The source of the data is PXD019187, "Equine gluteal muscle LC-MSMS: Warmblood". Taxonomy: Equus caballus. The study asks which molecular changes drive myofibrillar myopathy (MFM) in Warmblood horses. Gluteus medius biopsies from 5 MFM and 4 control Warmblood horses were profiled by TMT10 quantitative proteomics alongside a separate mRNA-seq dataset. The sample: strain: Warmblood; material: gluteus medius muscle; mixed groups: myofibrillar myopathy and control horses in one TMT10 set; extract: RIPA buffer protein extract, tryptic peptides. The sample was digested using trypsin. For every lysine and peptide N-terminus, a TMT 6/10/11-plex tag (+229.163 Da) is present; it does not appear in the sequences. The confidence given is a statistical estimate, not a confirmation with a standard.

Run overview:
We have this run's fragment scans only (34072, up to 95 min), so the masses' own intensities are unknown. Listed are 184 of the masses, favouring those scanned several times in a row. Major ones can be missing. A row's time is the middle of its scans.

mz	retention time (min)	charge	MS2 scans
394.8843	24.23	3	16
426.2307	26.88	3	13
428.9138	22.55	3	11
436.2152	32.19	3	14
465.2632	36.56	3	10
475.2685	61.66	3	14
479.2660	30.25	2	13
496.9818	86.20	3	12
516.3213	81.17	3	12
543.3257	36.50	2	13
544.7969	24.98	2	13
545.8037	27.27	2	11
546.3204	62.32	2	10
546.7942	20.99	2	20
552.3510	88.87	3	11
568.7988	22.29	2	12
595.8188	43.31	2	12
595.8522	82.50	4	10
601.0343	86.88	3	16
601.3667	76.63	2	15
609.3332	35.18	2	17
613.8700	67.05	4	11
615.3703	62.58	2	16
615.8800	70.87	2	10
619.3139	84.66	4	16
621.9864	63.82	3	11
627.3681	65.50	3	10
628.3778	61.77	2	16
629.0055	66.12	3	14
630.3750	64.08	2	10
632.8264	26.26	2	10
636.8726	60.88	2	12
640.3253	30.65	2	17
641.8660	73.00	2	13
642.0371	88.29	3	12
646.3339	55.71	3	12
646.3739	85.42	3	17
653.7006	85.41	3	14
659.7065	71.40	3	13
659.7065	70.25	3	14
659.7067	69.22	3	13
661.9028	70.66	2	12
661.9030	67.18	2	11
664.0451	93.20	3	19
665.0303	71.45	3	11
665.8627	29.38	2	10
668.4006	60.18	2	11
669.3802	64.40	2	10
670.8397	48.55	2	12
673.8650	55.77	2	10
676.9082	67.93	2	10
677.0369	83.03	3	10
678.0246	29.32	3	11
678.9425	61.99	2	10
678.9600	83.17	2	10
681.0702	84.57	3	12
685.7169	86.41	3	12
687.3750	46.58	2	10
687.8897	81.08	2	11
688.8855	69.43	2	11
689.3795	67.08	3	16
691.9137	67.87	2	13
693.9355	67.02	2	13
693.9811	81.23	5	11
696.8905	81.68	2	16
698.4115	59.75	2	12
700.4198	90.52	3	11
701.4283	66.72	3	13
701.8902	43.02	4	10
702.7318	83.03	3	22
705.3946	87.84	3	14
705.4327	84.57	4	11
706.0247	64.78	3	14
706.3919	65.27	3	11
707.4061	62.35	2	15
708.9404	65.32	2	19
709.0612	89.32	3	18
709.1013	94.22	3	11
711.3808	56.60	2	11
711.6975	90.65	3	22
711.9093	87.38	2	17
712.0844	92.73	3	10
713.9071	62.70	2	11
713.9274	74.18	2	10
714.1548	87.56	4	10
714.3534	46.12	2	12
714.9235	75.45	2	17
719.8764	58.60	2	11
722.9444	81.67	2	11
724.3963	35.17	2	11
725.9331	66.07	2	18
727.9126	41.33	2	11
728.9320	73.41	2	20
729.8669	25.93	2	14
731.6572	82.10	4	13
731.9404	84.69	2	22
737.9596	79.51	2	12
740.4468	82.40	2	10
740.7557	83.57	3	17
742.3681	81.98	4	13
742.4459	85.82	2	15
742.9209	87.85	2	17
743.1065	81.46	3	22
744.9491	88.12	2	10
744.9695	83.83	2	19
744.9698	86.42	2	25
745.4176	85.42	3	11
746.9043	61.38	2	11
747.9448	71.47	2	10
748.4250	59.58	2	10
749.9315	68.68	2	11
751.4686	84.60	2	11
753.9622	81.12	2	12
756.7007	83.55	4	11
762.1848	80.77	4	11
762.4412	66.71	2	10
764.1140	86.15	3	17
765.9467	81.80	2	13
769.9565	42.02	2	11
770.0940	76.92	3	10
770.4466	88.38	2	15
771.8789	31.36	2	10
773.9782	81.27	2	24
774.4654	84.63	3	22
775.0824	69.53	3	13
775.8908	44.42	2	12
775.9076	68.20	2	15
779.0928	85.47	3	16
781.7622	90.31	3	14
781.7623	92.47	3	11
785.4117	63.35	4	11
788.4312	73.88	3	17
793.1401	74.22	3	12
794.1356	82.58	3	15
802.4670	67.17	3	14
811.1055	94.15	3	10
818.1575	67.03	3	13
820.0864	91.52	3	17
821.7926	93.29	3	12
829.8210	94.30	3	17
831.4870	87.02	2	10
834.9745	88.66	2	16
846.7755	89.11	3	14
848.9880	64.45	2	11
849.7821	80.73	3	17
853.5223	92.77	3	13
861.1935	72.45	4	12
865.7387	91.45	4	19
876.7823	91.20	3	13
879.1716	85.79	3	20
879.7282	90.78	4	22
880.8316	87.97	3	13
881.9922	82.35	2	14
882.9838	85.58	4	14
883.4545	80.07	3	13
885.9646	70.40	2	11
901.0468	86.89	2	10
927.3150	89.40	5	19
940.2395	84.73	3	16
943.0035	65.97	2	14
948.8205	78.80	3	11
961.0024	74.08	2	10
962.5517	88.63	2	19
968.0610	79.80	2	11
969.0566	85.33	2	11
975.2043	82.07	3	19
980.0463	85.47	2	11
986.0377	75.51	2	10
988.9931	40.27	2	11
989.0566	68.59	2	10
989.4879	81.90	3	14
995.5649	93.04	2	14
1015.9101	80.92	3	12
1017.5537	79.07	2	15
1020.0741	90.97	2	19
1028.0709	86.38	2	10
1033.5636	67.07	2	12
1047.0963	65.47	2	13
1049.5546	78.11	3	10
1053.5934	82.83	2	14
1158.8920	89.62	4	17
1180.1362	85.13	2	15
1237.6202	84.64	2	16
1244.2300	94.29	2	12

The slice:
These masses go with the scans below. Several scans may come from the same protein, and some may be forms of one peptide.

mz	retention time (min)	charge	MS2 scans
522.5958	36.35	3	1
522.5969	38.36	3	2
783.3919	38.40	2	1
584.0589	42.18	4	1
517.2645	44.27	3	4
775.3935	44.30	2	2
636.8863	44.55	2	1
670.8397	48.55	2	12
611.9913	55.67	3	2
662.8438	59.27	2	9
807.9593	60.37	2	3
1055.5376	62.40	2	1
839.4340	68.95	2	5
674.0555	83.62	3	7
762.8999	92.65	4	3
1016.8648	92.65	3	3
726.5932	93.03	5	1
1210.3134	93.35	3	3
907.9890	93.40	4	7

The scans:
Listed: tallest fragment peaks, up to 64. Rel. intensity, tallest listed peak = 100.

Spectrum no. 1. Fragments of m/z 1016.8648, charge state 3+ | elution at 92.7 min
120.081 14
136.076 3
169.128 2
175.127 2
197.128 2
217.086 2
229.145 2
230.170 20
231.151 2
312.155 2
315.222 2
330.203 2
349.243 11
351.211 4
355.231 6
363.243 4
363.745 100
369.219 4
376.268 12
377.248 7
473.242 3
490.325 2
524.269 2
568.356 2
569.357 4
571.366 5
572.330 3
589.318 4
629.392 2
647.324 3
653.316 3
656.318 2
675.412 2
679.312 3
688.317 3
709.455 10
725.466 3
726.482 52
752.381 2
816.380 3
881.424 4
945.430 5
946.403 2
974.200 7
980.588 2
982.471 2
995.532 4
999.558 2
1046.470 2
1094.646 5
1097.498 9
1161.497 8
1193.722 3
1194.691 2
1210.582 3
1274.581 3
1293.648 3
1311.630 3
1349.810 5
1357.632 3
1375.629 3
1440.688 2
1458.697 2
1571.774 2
Peak assignments:
imm. F	120.081
imm. Y	136.076
tag ion	230.170
y3 2+	315.222
a1	349.243
int PPR	351.211
y4-NH3 2+	355.231
y4 2+	363.745
b2	524.269
b3-CH4SO	589.318
b3	653.316
y4-NH3	709.455
y4	726.482
b4-CH4SO	752.381
b4	816.380
b5-CH4SO	881.424
b5	945.430
b6-CH4SO	982.471
p-CH4SO 3+	995.532
b6	1046.470
y8-CH4SO	1094.646
b7-CH4SO	1097.498
b7	1161.497
y9-CH4SO	1193.722
b8-CH4SO	1210.582
b8	1274.581
b9-CH4SO	1311.630
y11-CH4SO	1349.810
b9	1375.629
b10-CH4SO	1458.697
b11-CH4SO	1571.774
Candidate: FM[Oxidation]EYETDLTFIGVVGM[Oxidation]LDPPRK
ID confidence: good

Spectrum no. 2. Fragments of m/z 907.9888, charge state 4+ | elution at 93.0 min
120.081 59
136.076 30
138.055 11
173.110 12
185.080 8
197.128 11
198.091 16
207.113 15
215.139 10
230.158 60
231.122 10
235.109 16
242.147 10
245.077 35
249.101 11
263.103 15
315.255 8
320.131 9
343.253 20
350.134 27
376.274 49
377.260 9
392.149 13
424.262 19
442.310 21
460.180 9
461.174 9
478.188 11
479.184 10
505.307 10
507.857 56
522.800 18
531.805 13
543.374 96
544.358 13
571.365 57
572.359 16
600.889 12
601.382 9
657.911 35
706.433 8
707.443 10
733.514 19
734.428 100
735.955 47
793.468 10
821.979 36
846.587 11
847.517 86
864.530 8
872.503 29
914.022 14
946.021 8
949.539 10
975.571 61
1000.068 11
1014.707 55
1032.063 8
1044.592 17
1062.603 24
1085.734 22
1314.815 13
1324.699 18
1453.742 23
Peak assignments:
imm. F	120.081
imm. Y	136.076
int IT-H2O	197.128
int SF-CO	207.113
int IT	215.139
int SF	235.109
int LQ	242.147
int DE	245.077
int FD	263.103
b1	343.253
int SFD	350.134
y1	376.274
y5 2+	507.857
y6 2+	543.374
b3	571.365
y7 2+	600.889
y8 2+	657.911
a4	706.433
y9 2+	707.443
b4	734.428
y10 2+	735.955
y11 2+	793.468
y12 2+	821.979
b5	847.517
y13 2+	872.503
y14-CH4SO 2+	914.022
y14 2+	946.021
b6	975.571
y16-CH4SO 2+	1000.068
y5	1014.707
y16 2+	1032.063
b7-H2O	1044.592
b7	1062.603
y6	1085.734
y8	1314.815
b9	1324.699
b10	1453.742
Candidate: IVEYLQSFDEITAM[Oxidation]TGDGVNDAPALKK
ID confidence: firm

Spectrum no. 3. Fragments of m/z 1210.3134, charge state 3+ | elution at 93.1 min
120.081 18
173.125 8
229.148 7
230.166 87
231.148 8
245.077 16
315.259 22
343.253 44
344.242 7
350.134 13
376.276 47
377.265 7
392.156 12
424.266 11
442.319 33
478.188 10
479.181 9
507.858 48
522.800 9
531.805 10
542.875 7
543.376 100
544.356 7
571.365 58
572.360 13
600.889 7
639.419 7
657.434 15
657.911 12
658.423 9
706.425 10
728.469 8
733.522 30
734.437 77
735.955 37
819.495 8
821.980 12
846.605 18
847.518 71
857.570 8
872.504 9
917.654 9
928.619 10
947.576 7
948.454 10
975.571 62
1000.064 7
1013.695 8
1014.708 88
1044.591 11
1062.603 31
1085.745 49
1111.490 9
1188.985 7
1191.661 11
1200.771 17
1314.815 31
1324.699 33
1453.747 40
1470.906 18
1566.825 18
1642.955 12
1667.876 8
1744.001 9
Same neutral mass as scan 2, at another charge and at about the same time. Shared peaks include that scan's y6, y6 2+, y7 2+, y8, y8 2+, y10 2+, y12 2+ and y13 2+.
Peak assignments:
imm. F	120.081
int DE	245.077
a1	315.259
b1	343.253
int SFD	350.134
y1	376.276
b2	442.319
y5 2+	507.858
y6 2+	543.376
b3	571.365
y7 2+	600.889
y8 2+	657.911
y10 2+	735.955
y12 2+	821.980
b5	847.518
y13 2+	872.504
y4	917.654
a6	947.576
b6	975.571
y5	1014.708
b7-H2O	1044.591
b7	1062.603
y6	1085.745
p-CH4SO 3+	1188.985
b8-H2O	1191.661
y7	1200.771
y8	1314.815
b9	1324.699
b10	1453.747
y10	1470.906
b11	1566.825
y12	1642.955
b12	1667.876
y13	1744.001
Candidate: IVEYLQSFDEITAM[Oxidation]TGDGVNDAPALKK
ID confidence: firm

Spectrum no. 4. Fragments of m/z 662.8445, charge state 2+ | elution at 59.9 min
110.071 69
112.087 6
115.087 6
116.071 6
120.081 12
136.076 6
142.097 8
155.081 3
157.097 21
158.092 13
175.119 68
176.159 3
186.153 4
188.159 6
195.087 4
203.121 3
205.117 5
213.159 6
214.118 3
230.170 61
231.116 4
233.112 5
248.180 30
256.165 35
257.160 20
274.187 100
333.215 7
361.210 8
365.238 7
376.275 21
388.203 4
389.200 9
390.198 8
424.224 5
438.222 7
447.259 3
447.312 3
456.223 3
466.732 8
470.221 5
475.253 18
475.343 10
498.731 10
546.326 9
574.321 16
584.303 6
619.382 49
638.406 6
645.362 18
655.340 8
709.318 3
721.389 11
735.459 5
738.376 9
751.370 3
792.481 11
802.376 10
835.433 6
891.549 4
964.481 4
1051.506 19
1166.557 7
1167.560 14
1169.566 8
Peak assignments:
imm. R-NH3	112.087
imm. F	120.081
y1-NH3	158.092
y1	175.119
tag ion	230.170
y2-NH3	257.160
y2	274.187
a1	333.215
b1	361.210
a2	447.259
b2	475.253
a3	546.326
b3	574.321
b4	721.389
y6	751.370
b5	835.433
y8	964.481
b7	1051.506
Candidate: MNVFNTDVR
ID confidence: firm

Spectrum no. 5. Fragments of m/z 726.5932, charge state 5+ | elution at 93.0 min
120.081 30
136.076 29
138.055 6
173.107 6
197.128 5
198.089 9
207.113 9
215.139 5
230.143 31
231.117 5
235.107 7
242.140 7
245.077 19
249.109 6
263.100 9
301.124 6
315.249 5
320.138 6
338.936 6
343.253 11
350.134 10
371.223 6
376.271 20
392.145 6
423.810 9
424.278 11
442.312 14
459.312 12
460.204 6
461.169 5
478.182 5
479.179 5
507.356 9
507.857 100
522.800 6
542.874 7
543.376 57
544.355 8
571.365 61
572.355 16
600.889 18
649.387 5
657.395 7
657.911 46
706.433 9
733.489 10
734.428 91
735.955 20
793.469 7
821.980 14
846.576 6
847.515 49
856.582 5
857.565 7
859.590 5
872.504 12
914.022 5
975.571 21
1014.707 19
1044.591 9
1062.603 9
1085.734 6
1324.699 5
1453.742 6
The same neutral mass as scan 2, in a different charge state and at about the same time. Shared peaks include that scan's y6, y6 2+, y7 2+, y8 2+, y10 2+, y11 2+, y12 2+ and y13 2+.
Peak assignments:
imm. F	120.081
imm. Y	136.076
int IT-H2O	197.128
int SF-CO	207.113
int IT	215.139
int SF	235.107
int DE	245.077
int FD	263.100
b1	343.253
int SFD	350.134
y1	376.271
int FDE	392.145
y3 2+	423.810
int SFDE	479.179
y5 2+	507.857
y6 2+	543.376
b3	571.365
y7 2+	600.889
y8 2+	657.911
a4	706.433
b4	734.428
y10 2+	735.955
y11 2+	793.469
y12 2+	821.980
b5	847.515
y13 2+	872.504
b6	975.571
y5	1014.707
b7-H2O	1044.591
b7	1062.603
y6	1085.734
b9	1324.699
b10	1453.742
Candidate: IVEYLQSFDEITAM[Oxidation]TGDGVNDAPALKK
ID confidence: firm

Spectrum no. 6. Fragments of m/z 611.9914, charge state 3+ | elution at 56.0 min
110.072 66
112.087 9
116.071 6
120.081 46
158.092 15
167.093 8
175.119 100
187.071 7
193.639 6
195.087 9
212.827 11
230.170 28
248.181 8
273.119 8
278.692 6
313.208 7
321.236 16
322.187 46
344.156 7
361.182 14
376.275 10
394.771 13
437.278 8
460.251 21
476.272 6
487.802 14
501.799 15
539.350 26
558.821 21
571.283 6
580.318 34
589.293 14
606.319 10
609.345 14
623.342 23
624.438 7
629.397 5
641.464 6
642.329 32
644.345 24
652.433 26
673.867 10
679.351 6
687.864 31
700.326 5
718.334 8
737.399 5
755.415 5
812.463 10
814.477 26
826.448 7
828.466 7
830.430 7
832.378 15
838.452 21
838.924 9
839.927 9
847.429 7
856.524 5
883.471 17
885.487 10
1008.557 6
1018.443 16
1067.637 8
Peak assignments:
imm. R-NH3	112.087
imm. F	120.081
y1-NH3	158.092
y1	175.119
int GE	187.071
b1 2+	193.639
tag ion	230.170
y2-NH3	273.119
b3 2+	278.692
y3-NH3	344.156
y3	361.182
b6 2+	437.278
y4	460.251
b7 2+	501.799
b3-NH3	539.350
b8 2+	558.821
y5-H2O	571.283
y5	589.293
p-NH3 3+	606.319
b9 2+	623.342
b4-NH3	652.433
b10-NH3 2+	679.351
b10 2+	687.864
y6-H2O	700.326
y6	718.334
b11 2+	737.399
b13 2+	830.430
y7	832.378
b6-NH3	856.524
y9	1018.443
Candidate: RIGIFGENEEVADR
ID confidence: firm
Further peaks fit a co-eluting peptide: VEADIAGHGQEVLIR [z=3] - y5 629.397, b4 644.345, y7 814.477, b6 828.466, b7 885.487, y9 1008.557

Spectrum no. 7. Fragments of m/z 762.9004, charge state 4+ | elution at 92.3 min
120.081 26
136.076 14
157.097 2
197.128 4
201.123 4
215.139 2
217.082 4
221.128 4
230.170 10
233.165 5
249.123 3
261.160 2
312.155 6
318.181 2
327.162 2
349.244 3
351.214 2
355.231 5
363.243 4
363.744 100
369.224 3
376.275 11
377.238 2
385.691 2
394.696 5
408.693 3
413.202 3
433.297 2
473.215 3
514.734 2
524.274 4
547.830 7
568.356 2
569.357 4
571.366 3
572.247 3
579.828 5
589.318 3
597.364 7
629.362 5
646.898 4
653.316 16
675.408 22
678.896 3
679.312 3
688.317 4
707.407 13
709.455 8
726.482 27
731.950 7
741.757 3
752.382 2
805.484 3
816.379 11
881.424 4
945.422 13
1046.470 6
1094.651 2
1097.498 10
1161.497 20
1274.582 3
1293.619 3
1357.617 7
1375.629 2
The same neutral mass as scan 1, in a different charge state and at about the same time. The peaks in common include that scan's b4, b5, b6, b7, b8, b9, y4 and y4 2+.
Peak assignments:
imm. F	120.081
imm. Y	136.076
int GV	157.097
int LT-H2O	197.128
int LT	215.139
int TD	217.082
int TF-CO	221.128
tag ion	230.170
int FI-CO	233.165
int TF	249.123
int FI	261.160
int FIG	318.181
a1	349.244
int PPR	351.214
y4-NH3 2+	355.231
y4 2+	363.744
y1	376.275
b1	377.238
b2	524.274
y8-CH4SO 2+	547.830
y8 2+	579.828
b3-CH4SO	589.318
y9-CH4SO 2+	597.364
y9 2+	629.362
y10-CH4SO 2+	646.898
b3	653.316
y11-CH4SO 2+	675.408
y10 2+	678.896
y11 2+	707.407
y4-NH3	709.455
y4	726.482
b4-CH4SO	752.382
b4	816.379
b5-CH4SO	881.424
b5	945.422
b6	1046.470
y8-CH4SO	1094.651
b7-CH4SO	1097.498
b7	1161.497
b8	1274.582
b9-H2O	1357.617
b9	1375.629
Candidate: FM[Oxidation]EYETDLTFIGVVGM[Oxidation]LDPPRK
ID confidence: firm

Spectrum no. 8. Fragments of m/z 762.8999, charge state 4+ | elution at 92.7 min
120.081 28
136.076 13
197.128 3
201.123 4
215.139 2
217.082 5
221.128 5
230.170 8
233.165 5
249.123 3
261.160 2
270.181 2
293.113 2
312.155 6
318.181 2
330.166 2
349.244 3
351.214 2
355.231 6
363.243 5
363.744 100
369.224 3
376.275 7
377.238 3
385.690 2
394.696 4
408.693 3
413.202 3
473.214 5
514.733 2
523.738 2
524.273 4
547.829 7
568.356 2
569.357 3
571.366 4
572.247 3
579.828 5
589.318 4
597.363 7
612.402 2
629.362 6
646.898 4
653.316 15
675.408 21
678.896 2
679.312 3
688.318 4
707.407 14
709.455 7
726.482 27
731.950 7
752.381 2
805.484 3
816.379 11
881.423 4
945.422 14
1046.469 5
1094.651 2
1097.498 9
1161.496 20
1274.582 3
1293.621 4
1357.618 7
The same precursor as scan 7 and at about the same time. Recurring here: that scan's b8, y1, y4, y4 2+, y8 2+, y9 2+, y10 2+ and y11 2+.
Peak assignments:
imm. F	120.081
imm. Y	136.076
int LT-H2O	197.128
int LT	215.139
int TD	217.082
int TF-CO	221.128
tag ion	230.170
int FI-CO	233.165
int TF	249.123
int FI	261.160
int IGV	270.181
int EY	293.113
int TDL-H2O	312.155
int FIG	318.181
int TDL	330.166
a1	349.244
int PPR	351.214
y4-NH3 2+	355.231
y4 2+	363.744
y1	376.275
b1	377.238
b2	524.273
y8-CH4SO 2+	547.829
y8 2+	579.828
b3-CH4SO	589.318
y9-CH4SO 2+	597.363
y3-NH3	612.402
y9 2+	629.362
y10-CH4SO 2+	646.898
b3	653.316
y11-CH4SO 2+	675.408
y10 2+	678.896
y11 2+	707.407
y4-NH3	709.455
y4	726.482
b4-CH4SO	752.381
b4	816.379
b5-CH4SO	881.423
b5	945.422
b6	1046.469
y8-CH4SO	1094.651
b7-CH4SO	1097.498
b7	1161.496
b8	1274.582
b9-H2O	1357.618
Candidate: FM[Oxidation]EYETDLTFIGVVGM[Oxidation]LDPPRK
ID confidence: firm

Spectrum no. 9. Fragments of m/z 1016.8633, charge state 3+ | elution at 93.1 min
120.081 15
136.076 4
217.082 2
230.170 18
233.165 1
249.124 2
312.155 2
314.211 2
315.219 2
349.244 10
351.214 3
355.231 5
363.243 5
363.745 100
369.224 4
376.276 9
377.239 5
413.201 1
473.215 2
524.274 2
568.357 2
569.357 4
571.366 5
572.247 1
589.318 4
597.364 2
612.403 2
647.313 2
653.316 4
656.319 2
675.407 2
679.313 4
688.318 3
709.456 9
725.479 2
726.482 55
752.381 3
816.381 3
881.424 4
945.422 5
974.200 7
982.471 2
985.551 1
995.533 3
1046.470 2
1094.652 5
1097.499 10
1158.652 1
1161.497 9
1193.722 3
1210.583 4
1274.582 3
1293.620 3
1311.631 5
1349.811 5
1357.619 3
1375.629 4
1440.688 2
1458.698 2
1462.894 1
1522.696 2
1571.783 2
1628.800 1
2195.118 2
Same neutral mass as scan 8, in a different charge state and at about the same time. The peaks in common include that scan's b4, b5, b6, b7, b8, y1, y4 and y4 2+.
Peak assignments:
imm. F	120.081
imm. Y	136.076
int TD	217.082
tag ion	230.170
int TF	249.124
y3 2+	315.219
a1	349.244
int PPR	351.214
y4-NH3 2+	355.231
y4 2+	363.745
y1	376.276
b1	377.239
b2	524.274
b3-CH4SO	589.318
y3-NH3	612.403
b3	653.316
y4-NH3	709.456
y4	726.482
b4-CH4SO	752.381
b4	816.381
b5-CH4SO	881.424
b5	945.422
b6-CH4SO	982.471
p-CH4SO 3+	995.533
b6	1046.470
y8-CH4SO	1094.652
b7-CH4SO	1097.499
y8	1158.652
b7	1161.497
y9-CH4SO	1193.722
b8-CH4SO	1210.583
b8	1274.582
b9-CH4SO	1311.631
y11-CH4SO	1349.811
b9-H2O	1357.619
b9	1375.629
b10-CH4SO	1458.698
y12-CH4SO	1462.894
b10	1522.696
b11-CH4SO	1571.783
b12-CH4SO	1628.800
Candidate: FM[Oxidation]EYETDLTFIGVVGM[Oxidation]LDPPRK
ID confidence: firm

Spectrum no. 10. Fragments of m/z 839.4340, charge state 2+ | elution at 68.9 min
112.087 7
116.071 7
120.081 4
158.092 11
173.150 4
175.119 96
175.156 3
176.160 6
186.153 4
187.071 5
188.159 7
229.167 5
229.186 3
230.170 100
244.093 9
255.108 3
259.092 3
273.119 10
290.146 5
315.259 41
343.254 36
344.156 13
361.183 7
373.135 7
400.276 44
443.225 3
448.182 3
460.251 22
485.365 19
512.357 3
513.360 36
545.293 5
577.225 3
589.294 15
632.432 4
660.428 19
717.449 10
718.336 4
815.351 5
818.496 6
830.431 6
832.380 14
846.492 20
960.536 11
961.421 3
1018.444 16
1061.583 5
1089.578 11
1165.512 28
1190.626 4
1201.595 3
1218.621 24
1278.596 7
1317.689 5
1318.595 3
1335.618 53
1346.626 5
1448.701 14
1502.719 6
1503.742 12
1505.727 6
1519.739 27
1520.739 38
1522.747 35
Relative to scan 6, this peptide measures about 156.10 Da lighter. Shared peaks include scan 6's y1, y3, y4, y5, y6, y7 and y9.
Peak assignments:
imm. R-NH3	112.087
imm. F	120.081
y1-NH3	158.092
y1	175.119
int GE	187.071
tag ion	230.170
int EN	244.093
int EE	259.092
y2-NH3	273.119
y2	290.146
a1	315.259
b1	343.254
y3-NH3	344.156
y3	361.183
int ENE	373.135
b2	400.276
y4-NH3	443.225
int FGEN	448.182
y4	460.251
a3	485.365
b3	513.360
y5	589.294
a4	632.432
b4	660.428
b5	717.449
y6	718.336
y7-NH3	815.351
a6	818.496
p-H2O 2+	830.431
y7	832.380
b6	846.492
b7	960.536
y8	961.421
y9	1018.444
a8	1061.583
b8	1089.578
y10	1165.512
a9	1190.626
b9-NH3	1201.595
b9	1218.621
y11	1278.596
b10	1317.689
y12-NH3	1318.595
y12	1335.618
b12	1503.742
Candidate: IGIFGENEEVADR
ID confidence: firm

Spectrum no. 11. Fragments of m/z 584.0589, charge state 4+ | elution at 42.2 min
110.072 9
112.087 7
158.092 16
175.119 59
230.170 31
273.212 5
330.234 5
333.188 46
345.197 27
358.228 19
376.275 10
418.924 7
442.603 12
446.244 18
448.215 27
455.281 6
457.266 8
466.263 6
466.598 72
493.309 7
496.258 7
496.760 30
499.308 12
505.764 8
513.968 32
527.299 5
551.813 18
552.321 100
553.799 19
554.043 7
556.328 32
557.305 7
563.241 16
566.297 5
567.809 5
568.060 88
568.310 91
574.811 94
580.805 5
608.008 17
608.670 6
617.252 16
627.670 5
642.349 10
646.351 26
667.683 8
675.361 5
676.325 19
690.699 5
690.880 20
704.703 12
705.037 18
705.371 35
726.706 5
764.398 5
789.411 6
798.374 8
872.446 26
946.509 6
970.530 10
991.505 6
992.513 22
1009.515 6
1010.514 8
Peak assignments:
imm. R-NH3	112.087
y1-NH3	158.092
y1	175.119
tag ion	230.170
y3	333.188
b1	345.197
b2	446.244
y4	448.215
b8 3+	466.598
b5 2+	499.308
y5	563.241
p-CH4SO 4+	568.060
p-CH4SO 4+ isotope	568.310
b13 3+	667.683
y6	676.325
b8-NH3 2+	690.880
b9-NH3 2+	764.398
y7	789.411
y8-CH4SO	872.446
b13-NH3 2+	992.513
Candidate: DTPPKREDM[Oxidation]ILDDSAR
ID confidence: firm

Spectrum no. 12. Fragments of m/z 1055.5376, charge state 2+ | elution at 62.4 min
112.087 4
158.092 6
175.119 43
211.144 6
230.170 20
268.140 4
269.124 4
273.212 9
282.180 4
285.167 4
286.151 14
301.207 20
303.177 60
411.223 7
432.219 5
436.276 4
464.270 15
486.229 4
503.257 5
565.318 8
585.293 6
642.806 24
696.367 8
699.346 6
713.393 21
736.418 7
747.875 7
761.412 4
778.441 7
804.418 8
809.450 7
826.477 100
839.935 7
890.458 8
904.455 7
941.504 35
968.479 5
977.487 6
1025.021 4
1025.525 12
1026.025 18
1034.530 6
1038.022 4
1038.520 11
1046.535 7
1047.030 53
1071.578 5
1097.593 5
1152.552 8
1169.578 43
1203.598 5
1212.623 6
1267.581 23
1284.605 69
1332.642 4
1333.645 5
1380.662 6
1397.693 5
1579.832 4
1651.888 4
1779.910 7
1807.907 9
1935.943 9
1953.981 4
Peak assignments:
imm. R-NH3	112.087
y1-NH3	158.092
y1	175.119
int LP	211.144
tag ion	230.170
a1	273.212
int PLA	282.180
y2-H2O	285.167
y2-NH3	286.151
b1	301.207
y2	303.177
int PLAE	411.223
y3	432.219
a2	436.276
b2	464.270
y4-NH3	486.229
y4	503.257
b3	565.318
b8 2+	585.293
b9 2+	642.806
y6-NH3	696.367
b10 2+	699.346
y6	713.393
b11 2+	747.875
b5-NH3	761.412
b5	778.441
b12 2+	804.418
y7-NH3	809.450
y7	826.477
b13 2+	839.935
b6-NH3	890.458
b14 2+	904.455
y8	941.504
b15 2+	968.479
y9-H2O	1038.520
p-H2O 2+	1046.535
p-NH3 2+	1047.030
b8-NH3	1152.552
b8	1169.578
y10	1203.598
b9-NH3	1267.581
b9	1284.605
y11	1332.642
y11 isotope	1333.645
b10-NH3	1380.662
b10	1397.693
a14	1779.910
b14	1807.907
Candidate: AYTGREFDDLPLAEQR
ID confidence: firm

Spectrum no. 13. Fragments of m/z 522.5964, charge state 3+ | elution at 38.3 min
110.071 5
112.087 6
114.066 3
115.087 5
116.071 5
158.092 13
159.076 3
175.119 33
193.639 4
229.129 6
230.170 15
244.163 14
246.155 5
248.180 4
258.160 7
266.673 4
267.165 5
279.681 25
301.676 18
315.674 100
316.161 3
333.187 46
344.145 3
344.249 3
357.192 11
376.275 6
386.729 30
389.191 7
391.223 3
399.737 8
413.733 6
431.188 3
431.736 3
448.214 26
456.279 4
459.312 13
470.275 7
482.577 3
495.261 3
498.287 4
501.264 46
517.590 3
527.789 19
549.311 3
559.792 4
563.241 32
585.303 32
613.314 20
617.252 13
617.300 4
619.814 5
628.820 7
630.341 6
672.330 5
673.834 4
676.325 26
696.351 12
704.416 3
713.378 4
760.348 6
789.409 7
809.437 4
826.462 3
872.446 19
Relative to scan 11, this peptide measures about 767.44 Da lighter. Shared peaks include scan 11's y1, y3, y4, y5, y6 and y7.
Peak assignments:
imm. R-NH3	112.087
y1-NH3	158.092
int SA	159.076
y1	175.119
b1 2+	193.639
y2-NH3	229.129
tag ion	230.170
y2	246.155
b2 2+	258.160
b3 2+	315.674
y3-NH3	316.161
y3	333.187
int LDD	344.145
b4 2+	389.191
y4-NH3	431.188
y4	448.214
b2-NH3	498.287
p-CH4SO 3+	501.264
b7 2+	559.792
y5	563.241
b3-NH3	613.314
b8 2+	617.300
b3	630.341
y6	676.325
b4-CH4SO	713.378
b4-NH3	760.348
y7	789.409
b5-CH4SO	826.462
b5-H2O	872.446
Candidate: REDM[Oxidation]ILDDSAR
ID confidence: firm

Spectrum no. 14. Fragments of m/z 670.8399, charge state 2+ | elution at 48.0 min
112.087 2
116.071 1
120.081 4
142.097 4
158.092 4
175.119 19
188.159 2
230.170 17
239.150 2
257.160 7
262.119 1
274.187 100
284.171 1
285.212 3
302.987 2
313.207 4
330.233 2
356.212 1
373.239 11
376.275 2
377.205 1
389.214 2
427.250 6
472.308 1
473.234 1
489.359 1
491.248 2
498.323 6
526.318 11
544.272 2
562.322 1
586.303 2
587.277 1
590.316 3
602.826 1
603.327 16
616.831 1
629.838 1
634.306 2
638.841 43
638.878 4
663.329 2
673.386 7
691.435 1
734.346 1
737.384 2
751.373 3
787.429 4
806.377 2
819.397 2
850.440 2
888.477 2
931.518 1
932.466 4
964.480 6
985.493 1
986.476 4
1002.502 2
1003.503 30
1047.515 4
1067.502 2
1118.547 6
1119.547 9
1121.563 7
Compared with scan 4, this peptide measures about 15.99 Da heavier. Shared peaks include that scan's y1, y2, y6 and y8. Shifted by that mass: scan 4's b1 to 377.205, b2 to 491.248, b3 to 590.316, b4 to 737.384, b7 to 1067.502.
Peak assignments:
imm. R-NH3	112.087
imm. F	120.081
y1-NH3	158.092
y1	175.119
tag ion	230.170
y2-NH3	257.160
int FN	262.119
y2	274.187
b1	377.205
y3	389.214
b2-CH4SO	427.250
b2-H2O	473.234
b2	491.248
b3-CH4SO	526.318
a3	562.322
y5-NH3	587.277
b3	590.316
p-CH4SO 2+	638.841
b4-CH4SO	673.386
y6-NH3	734.346
b4	737.384
y6	751.373
b5-CH4SO	787.429
y7	850.440
b6-CH4SO	888.477
y8	964.480
b7-CH4SO	1003.503
b7	1067.502
Candidate: M[Oxidation]NVFNTDVR
ID confidence: firm

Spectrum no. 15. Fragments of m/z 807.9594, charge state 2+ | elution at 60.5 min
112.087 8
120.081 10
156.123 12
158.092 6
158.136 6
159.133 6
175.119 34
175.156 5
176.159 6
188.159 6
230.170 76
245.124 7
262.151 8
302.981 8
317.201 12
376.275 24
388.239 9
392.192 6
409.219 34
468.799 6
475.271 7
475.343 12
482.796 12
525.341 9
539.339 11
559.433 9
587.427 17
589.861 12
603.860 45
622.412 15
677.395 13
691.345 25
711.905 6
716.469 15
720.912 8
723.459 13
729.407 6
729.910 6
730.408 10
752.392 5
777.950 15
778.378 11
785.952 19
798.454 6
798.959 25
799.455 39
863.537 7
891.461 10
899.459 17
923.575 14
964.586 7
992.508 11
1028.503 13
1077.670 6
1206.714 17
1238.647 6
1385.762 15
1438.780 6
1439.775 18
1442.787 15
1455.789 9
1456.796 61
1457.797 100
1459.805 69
Peak assignments:
imm. R-NH3	112.087
imm. F	120.081
y1-NH3	158.092
y1	175.119
tag ion	230.170
y2-NH3	245.124
y2	262.151
y3-NH3	392.192
y3	409.219
b4 2+	482.796
b5 2+	539.339
a1	559.433
b1	587.427
b6 2+	603.860
b7 2+	677.395
b8-H2O 2+	711.905
b2	716.469
b8 2+	720.912
y6	752.392
p-H2O 2+	798.959
p-NH3 2+	799.455
b3	863.537
y7	899.459
b4	964.586
y8	1028.503
b5	1077.670
b6	1206.714
Candidate: KEFTLEFSR
ID confidence: firm
Further peaks fit a co-eluting peptide: SASTDSLTFVK [z=2] - y1 376.275, b2 388.239, b3 475.271, y2 475.343, y3 622.412, b5 691.345, y4 723.459, b6 778.378, b7 891.461, y6 923.575, b8 992.508, b10 1238.647

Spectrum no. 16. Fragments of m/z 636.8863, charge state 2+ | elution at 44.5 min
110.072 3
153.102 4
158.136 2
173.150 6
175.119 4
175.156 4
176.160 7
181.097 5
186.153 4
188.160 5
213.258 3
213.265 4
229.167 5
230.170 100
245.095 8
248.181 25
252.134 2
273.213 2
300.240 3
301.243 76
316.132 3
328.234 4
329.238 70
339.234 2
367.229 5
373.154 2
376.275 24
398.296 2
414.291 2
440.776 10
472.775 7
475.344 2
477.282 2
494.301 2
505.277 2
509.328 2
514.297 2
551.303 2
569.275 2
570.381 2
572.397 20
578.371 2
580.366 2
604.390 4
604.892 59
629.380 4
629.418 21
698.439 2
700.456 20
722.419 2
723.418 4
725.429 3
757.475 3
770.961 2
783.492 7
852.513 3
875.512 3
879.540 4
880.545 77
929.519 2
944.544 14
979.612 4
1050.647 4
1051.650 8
Peak assignments:
tag ion	230.170
a1	301.243
int PM[Oxidation]A	316.132
b1	329.238
int PM[Oxidation]AG	373.154
y1	376.275
a2	398.296
y7-CH4SO 2+	440.776
y7 2+	472.775
y2	475.344
b3-CH4SO	509.328
int PM[Oxidation]AGPV	569.275
y3	572.397
b4-CH4SO	580.366
p-CH4SO 2+	604.892
y4	629.418
y5	700.456
y6-CH4SO	783.492
y7-CH4SO	880.545
y7	944.544
Candidate: VPM[Oxidation]AGPVK
ID confidence: firm

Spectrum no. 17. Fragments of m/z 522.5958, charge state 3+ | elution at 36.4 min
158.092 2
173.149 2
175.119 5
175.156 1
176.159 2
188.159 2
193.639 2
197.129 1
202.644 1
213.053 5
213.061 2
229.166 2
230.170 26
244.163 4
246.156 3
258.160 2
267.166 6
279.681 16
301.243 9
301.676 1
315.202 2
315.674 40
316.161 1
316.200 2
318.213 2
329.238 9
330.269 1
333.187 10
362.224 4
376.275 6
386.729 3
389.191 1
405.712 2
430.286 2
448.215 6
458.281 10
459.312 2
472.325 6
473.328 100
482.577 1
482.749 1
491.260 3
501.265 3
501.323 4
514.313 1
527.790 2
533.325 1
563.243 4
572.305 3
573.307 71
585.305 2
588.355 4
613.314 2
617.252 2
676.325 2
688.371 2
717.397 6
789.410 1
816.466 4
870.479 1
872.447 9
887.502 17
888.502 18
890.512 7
Same precursor as scan 13, but 2 min earlier. The peaks in common include scan 13's b4 2+, y1, y2, y3, y4, y5, y6 and y7.
Peak assignments:
y1-NH3	158.092
y1	175.119
b1 2+	193.639
tag ion	230.170
y2	246.156
b2 2+	258.160
b3 2+	315.674
y3-NH3	316.161
y3	333.187
b4 2+	389.191
y4	448.215
p-CH4SO 3+	501.265
y5	563.243
b3-NH3	613.314
y6	676.325
y7	789.410
b5-H2O	872.447
Candidate: REDM[Oxidation]ILDDSAR
ID confidence: firm

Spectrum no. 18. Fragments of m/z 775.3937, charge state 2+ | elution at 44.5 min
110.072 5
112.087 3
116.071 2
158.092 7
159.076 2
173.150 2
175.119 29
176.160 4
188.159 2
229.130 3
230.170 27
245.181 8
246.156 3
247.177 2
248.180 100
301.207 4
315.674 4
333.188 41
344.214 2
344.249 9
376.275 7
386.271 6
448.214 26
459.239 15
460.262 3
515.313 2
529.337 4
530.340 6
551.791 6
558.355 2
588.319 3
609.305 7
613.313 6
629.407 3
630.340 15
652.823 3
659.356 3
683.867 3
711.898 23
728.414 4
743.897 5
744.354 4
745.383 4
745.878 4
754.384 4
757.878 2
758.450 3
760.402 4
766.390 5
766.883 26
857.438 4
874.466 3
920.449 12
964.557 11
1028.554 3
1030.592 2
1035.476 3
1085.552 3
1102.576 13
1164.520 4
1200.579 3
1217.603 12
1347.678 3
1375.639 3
Compared with scan 17, this peptide measures about 15.99 Da lighter. Recurring here: scan 17's y1, y2, y3 and y4.
Peak assignments:
imm. R-NH3	112.087
y1-NH3	158.092
int SA	159.076
y1	175.119
y2-NH3	229.130
tag ion	230.170
y2	246.156
y3	333.188
b1	386.271
y4	448.214
b2	515.313
b7 2+	551.791
b8 2+	609.305
b3-NH3	613.313
b3	630.340
b9 2+	652.823
b4-NH3	744.354
p-H2O 2+	766.390
p-NH3 2+	766.883
b5-NH3	857.438
b5	874.466
y8	920.449
y9	1035.476
b7-NH3	1085.552
b7	1102.576
y10	1164.520
b8-NH3	1200.579
b8	1217.603
Candidate: REDMILDDSAR
ID confidence: firm

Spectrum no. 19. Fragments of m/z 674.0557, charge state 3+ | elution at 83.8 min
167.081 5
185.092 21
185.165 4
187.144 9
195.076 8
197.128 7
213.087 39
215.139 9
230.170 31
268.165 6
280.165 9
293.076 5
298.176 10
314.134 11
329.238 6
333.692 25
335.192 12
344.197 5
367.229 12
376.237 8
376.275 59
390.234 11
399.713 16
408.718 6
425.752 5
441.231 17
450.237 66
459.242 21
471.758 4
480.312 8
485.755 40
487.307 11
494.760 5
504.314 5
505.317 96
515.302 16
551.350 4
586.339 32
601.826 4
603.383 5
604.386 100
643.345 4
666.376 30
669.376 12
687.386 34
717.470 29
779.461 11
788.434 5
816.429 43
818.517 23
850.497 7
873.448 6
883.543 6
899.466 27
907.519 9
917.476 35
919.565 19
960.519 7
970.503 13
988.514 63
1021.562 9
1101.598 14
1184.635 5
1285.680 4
Peak assignments:
int LT-CO	187.144
int LT-H2O	197.128
int LT	215.139
tag ion	230.170
b1	329.238
y1	376.275
a3	487.307
y2	505.317
b3	515.302
b4	586.339
y3	604.386
b5-H2O	669.376
b5	687.386
y4	717.470
a6	788.434
b6	816.429
y5	818.517
b7-H2O	899.466
b7	917.476
y6	919.565
a8	960.519
b8-H2O	970.503
b8	988.514
b9	1101.598
b10-H2O	1184.635
b11-H2O	1285.680
Candidate: VGEATETALTTLVEK
ID confidence: firm

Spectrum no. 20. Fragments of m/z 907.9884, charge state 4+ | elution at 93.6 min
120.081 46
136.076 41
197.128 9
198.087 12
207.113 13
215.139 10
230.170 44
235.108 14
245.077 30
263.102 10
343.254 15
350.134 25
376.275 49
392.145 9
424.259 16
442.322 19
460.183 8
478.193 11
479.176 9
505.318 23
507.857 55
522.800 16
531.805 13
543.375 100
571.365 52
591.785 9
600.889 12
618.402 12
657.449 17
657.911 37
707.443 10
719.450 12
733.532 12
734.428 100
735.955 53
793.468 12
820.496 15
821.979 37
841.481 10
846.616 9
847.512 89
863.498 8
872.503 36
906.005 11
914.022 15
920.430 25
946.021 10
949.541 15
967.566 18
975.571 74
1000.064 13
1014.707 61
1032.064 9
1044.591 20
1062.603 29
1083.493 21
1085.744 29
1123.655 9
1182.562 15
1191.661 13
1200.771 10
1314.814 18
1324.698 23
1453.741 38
Same precursor as scan 2. Recurring here: scan 2's y8 2+, y9 2+, y10 2+, y11 2+, y12 2+, y13 2+, y14 2+ and y16 2+.
Peak assignments:
imm. F	120.081
imm. Y	136.076
int IT-H2O	197.128
int SF-CO	207.113
int IT	215.139
tag ion	230.170
int SF	235.108
int DE	245.077
int FD	263.102
b1	343.254
int SFD	350.134
y1	376.275
int FDE	392.145
b2	442.322
int QSFD	478.193
int SFDE	479.176
y5 2+	507.857
y6 2+	543.375
b3	571.365
y7 2+	600.889
y8 2+	657.911
y9 2+	707.443
y2	733.532
b4	734.428
y10 2+	735.955
y11 2+	793.468
y12 2+	821.979
y3	846.616
b5	847.512
y13-H2O 2+	863.498
y13 2+	872.503
y14-CH4SO 2+	914.022
y14 2+	946.021
b6	975.571
y16-CH4SO 2+	1000.064
y5	1014.707
y16 2+	1032.064
b7-H2O	1044.591
b7	1062.603
y6	1085.744
b8-H2O	1191.661
y7	1200.771
y8	1314.814
b9	1324.698
b10	1453.741
Candidate: IVEYLQSFDEITAM[Oxidation]TGDGVNDAPALKK
ID confidence: firm

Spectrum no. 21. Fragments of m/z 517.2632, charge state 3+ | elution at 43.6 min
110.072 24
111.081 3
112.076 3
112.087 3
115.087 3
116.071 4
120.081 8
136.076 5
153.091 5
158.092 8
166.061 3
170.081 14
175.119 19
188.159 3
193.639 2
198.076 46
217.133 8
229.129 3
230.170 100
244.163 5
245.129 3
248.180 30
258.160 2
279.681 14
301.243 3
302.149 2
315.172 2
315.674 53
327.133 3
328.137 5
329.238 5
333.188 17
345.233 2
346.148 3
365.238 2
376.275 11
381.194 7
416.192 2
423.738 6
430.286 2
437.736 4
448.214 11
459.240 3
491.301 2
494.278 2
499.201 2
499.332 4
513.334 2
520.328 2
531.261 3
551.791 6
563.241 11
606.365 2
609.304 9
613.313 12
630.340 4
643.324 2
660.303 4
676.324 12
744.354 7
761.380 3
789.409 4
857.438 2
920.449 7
The same neutral mass as scan 18, at another charge. The peaks in common include that scan's b3, b7 2+, b8 2+, y1, y3, y4 and y8.
Peak assignments:
imm. R-NH3	112.087
y1-NH3	158.092
y1	175.119
b1 2+	193.639
y2-NH3	229.129
tag ion	230.170
b2 2+	258.160
b3 2+	315.674
y3	333.188
b4 2+	381.194
b5 2+	437.736
y4	448.214
b6 2+	494.278
b7 2+	551.791
y5	563.241
b8 2+	609.304
b3-NH3	613.313
b3	630.340
y6	676.324
b4-NH3	744.354
b4	761.380
y7	789.409
b5-NH3	857.438
y8	920.449
Candidate: REDMILDDSAR
ID confidence: firm

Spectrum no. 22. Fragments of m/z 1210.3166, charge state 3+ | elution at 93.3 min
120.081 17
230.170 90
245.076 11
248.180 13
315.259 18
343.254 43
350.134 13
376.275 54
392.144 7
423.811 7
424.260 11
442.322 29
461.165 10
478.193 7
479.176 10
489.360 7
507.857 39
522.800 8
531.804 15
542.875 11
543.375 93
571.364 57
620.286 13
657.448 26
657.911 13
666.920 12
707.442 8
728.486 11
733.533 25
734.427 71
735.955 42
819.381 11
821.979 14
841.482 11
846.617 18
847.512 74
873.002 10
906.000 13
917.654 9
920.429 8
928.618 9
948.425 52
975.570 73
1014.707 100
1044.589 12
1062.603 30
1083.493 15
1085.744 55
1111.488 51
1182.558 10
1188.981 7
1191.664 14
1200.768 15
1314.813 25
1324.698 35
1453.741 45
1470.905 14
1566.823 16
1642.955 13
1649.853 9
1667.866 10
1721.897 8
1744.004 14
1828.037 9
The same neutral mass as scan 5, in a different charge state and at about the same time. Recurring here: scan 5's y3 2+, y5, y5 2+, y6, y6 2+, y8 2+, y10 2+ and y12 2+.
Peak assignments:
imm. F	120.081
tag ion	230.170
int DE	245.076
a1	315.259
b1	343.254
int SFD	350.134
y1	376.275
int FDE	392.144
y3 2+	423.811
b2	442.322
int QSFD	478.193
int SFDE	479.176
y5 2+	507.857
y6 2+	543.375
b3	571.364
y8 2+	657.911
y9 2+	707.442
y2	733.533
b4	734.427
y10 2+	735.955
y12 2+	821.979
y3	846.617
b5	847.512
y4	917.654
b6	975.570
y5	1014.707
b7-H2O	1044.589
b7	1062.603
y6	1085.744
p-CH4SO 3+	1188.981
b8-H2O	1191.664
y7	1200.768
y8	1314.813
b9	1324.698
b10	1453.741
y10	1470.905
b11	1566.823
y12	1642.955
b12-H2O	1649.853
b12	1667.866
y13	1744.004
Candidate: IVEYLQSFDEITAM[Oxidation]TGDGVNDAPALKK
ID confidence: firm

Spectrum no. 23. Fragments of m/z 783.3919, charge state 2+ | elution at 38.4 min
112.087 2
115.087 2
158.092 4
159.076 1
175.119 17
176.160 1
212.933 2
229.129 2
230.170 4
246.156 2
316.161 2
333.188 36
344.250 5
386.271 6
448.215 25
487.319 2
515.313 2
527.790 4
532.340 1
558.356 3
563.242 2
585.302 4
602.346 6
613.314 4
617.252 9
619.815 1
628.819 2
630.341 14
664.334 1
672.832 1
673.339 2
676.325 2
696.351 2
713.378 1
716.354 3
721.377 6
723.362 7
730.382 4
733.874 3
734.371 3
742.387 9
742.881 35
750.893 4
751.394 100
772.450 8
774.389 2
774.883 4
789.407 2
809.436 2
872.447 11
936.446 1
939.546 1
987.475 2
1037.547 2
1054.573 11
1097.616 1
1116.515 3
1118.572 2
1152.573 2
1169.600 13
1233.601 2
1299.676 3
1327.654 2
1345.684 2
Same neutral mass as scan 13, in a different charge state and at about the same time. Recurring here: that scan's b3, y1, y2, y3, y4, y5, y6 and y7.
Peak assignments:
imm. R-NH3	112.087
y1-NH3	158.092
y1	175.119
y2-NH3	229.129
tag ion	230.170
y2	246.156
y3-NH3	316.161
y3	333.188
b1	386.271
y4	448.215
a2	487.319
b2	515.313
y5	563.242
a3	602.346
b3-NH3	613.314
b3	630.341
y6	676.325
b4-CH4SO	713.378
p-CH4SO 2+	751.394
p-H2O 2+	774.389
p-NH3 2+	774.883
y7	789.407
b5-H2O	872.447
y8	936.446
b6-CH4SO	939.546
y9-CH4SO	987.475
b7-CH4SO	1054.573
y10-CH4SO	1116.515
b7	1118.572
b8-CH4SO	1169.600
b8	1233.601
Candidate: REDM[Oxidation]ILDDSAR
ID confidence: firm

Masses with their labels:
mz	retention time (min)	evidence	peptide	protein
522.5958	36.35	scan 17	REDM[Oxidation]ILDDSAR	ATP2A1
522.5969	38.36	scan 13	REDM[Oxidation]ILDDSAR	ATP2A1
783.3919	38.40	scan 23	REDM[Oxidation]ILDDSAR	ATP2A1
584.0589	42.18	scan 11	DTPPKREDM[Oxidation]ILDDSAR	ATP2A1
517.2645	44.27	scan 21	REDMILDDSAR	ATP2A1
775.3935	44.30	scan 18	REDMILDDSAR	ATP2A1
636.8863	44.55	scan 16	VPM[Oxidation]AGPVK	ATP2A1
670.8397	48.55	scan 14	M[Oxidation]NVFNTDVR	ATP2A1
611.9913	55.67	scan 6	RIGIFGENEEVADR	ATP2A1
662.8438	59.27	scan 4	MNVFNTDVR	ATP2A1
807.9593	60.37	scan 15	KEFTLEFSR	ATP2A1
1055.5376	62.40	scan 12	AYTGREFDDLPLAEQR	ATP2A1
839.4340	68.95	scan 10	IGIFGENEEVADR	ATP2A1
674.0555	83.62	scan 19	VGEATETALTTLVEK	ATP2A1
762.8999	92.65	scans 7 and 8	FM[Oxidation]EYETDLTFIGVVGM[Oxidation]LDPPRK	ATP2A1
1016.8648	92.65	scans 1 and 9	FM[Oxidation]EYETDLTFIGVVGM[Oxidation]LDPPRK	ATP2A1
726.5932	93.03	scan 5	IVEYLQSFDEITAM[Oxidation]TGDGVNDAPALKK	ATP2A1
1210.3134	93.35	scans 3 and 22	IVEYLQSFDEITAM[Oxidation]TGDGVNDAPALKK	ATP2A1
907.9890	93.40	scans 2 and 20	IVEYLQSFDEITAM[Oxidation]TGDGVNDAPALKK	ATP2A1

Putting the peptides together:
- Scans 1, 2, 3, 4, 5, 6, 7, 8, 9, 10, 11, 12, 13, 14, 15, 16, 17, 18, 19, 20, 21, 22 and 23: 11 peptides of Calcium-transporting ATPase (ATP2A1, A0A5F5PZQ9). These scans cover residues 437-460, 481-489, 534-541, 567-604, 637-666 and 686-712 of its 1000 residues.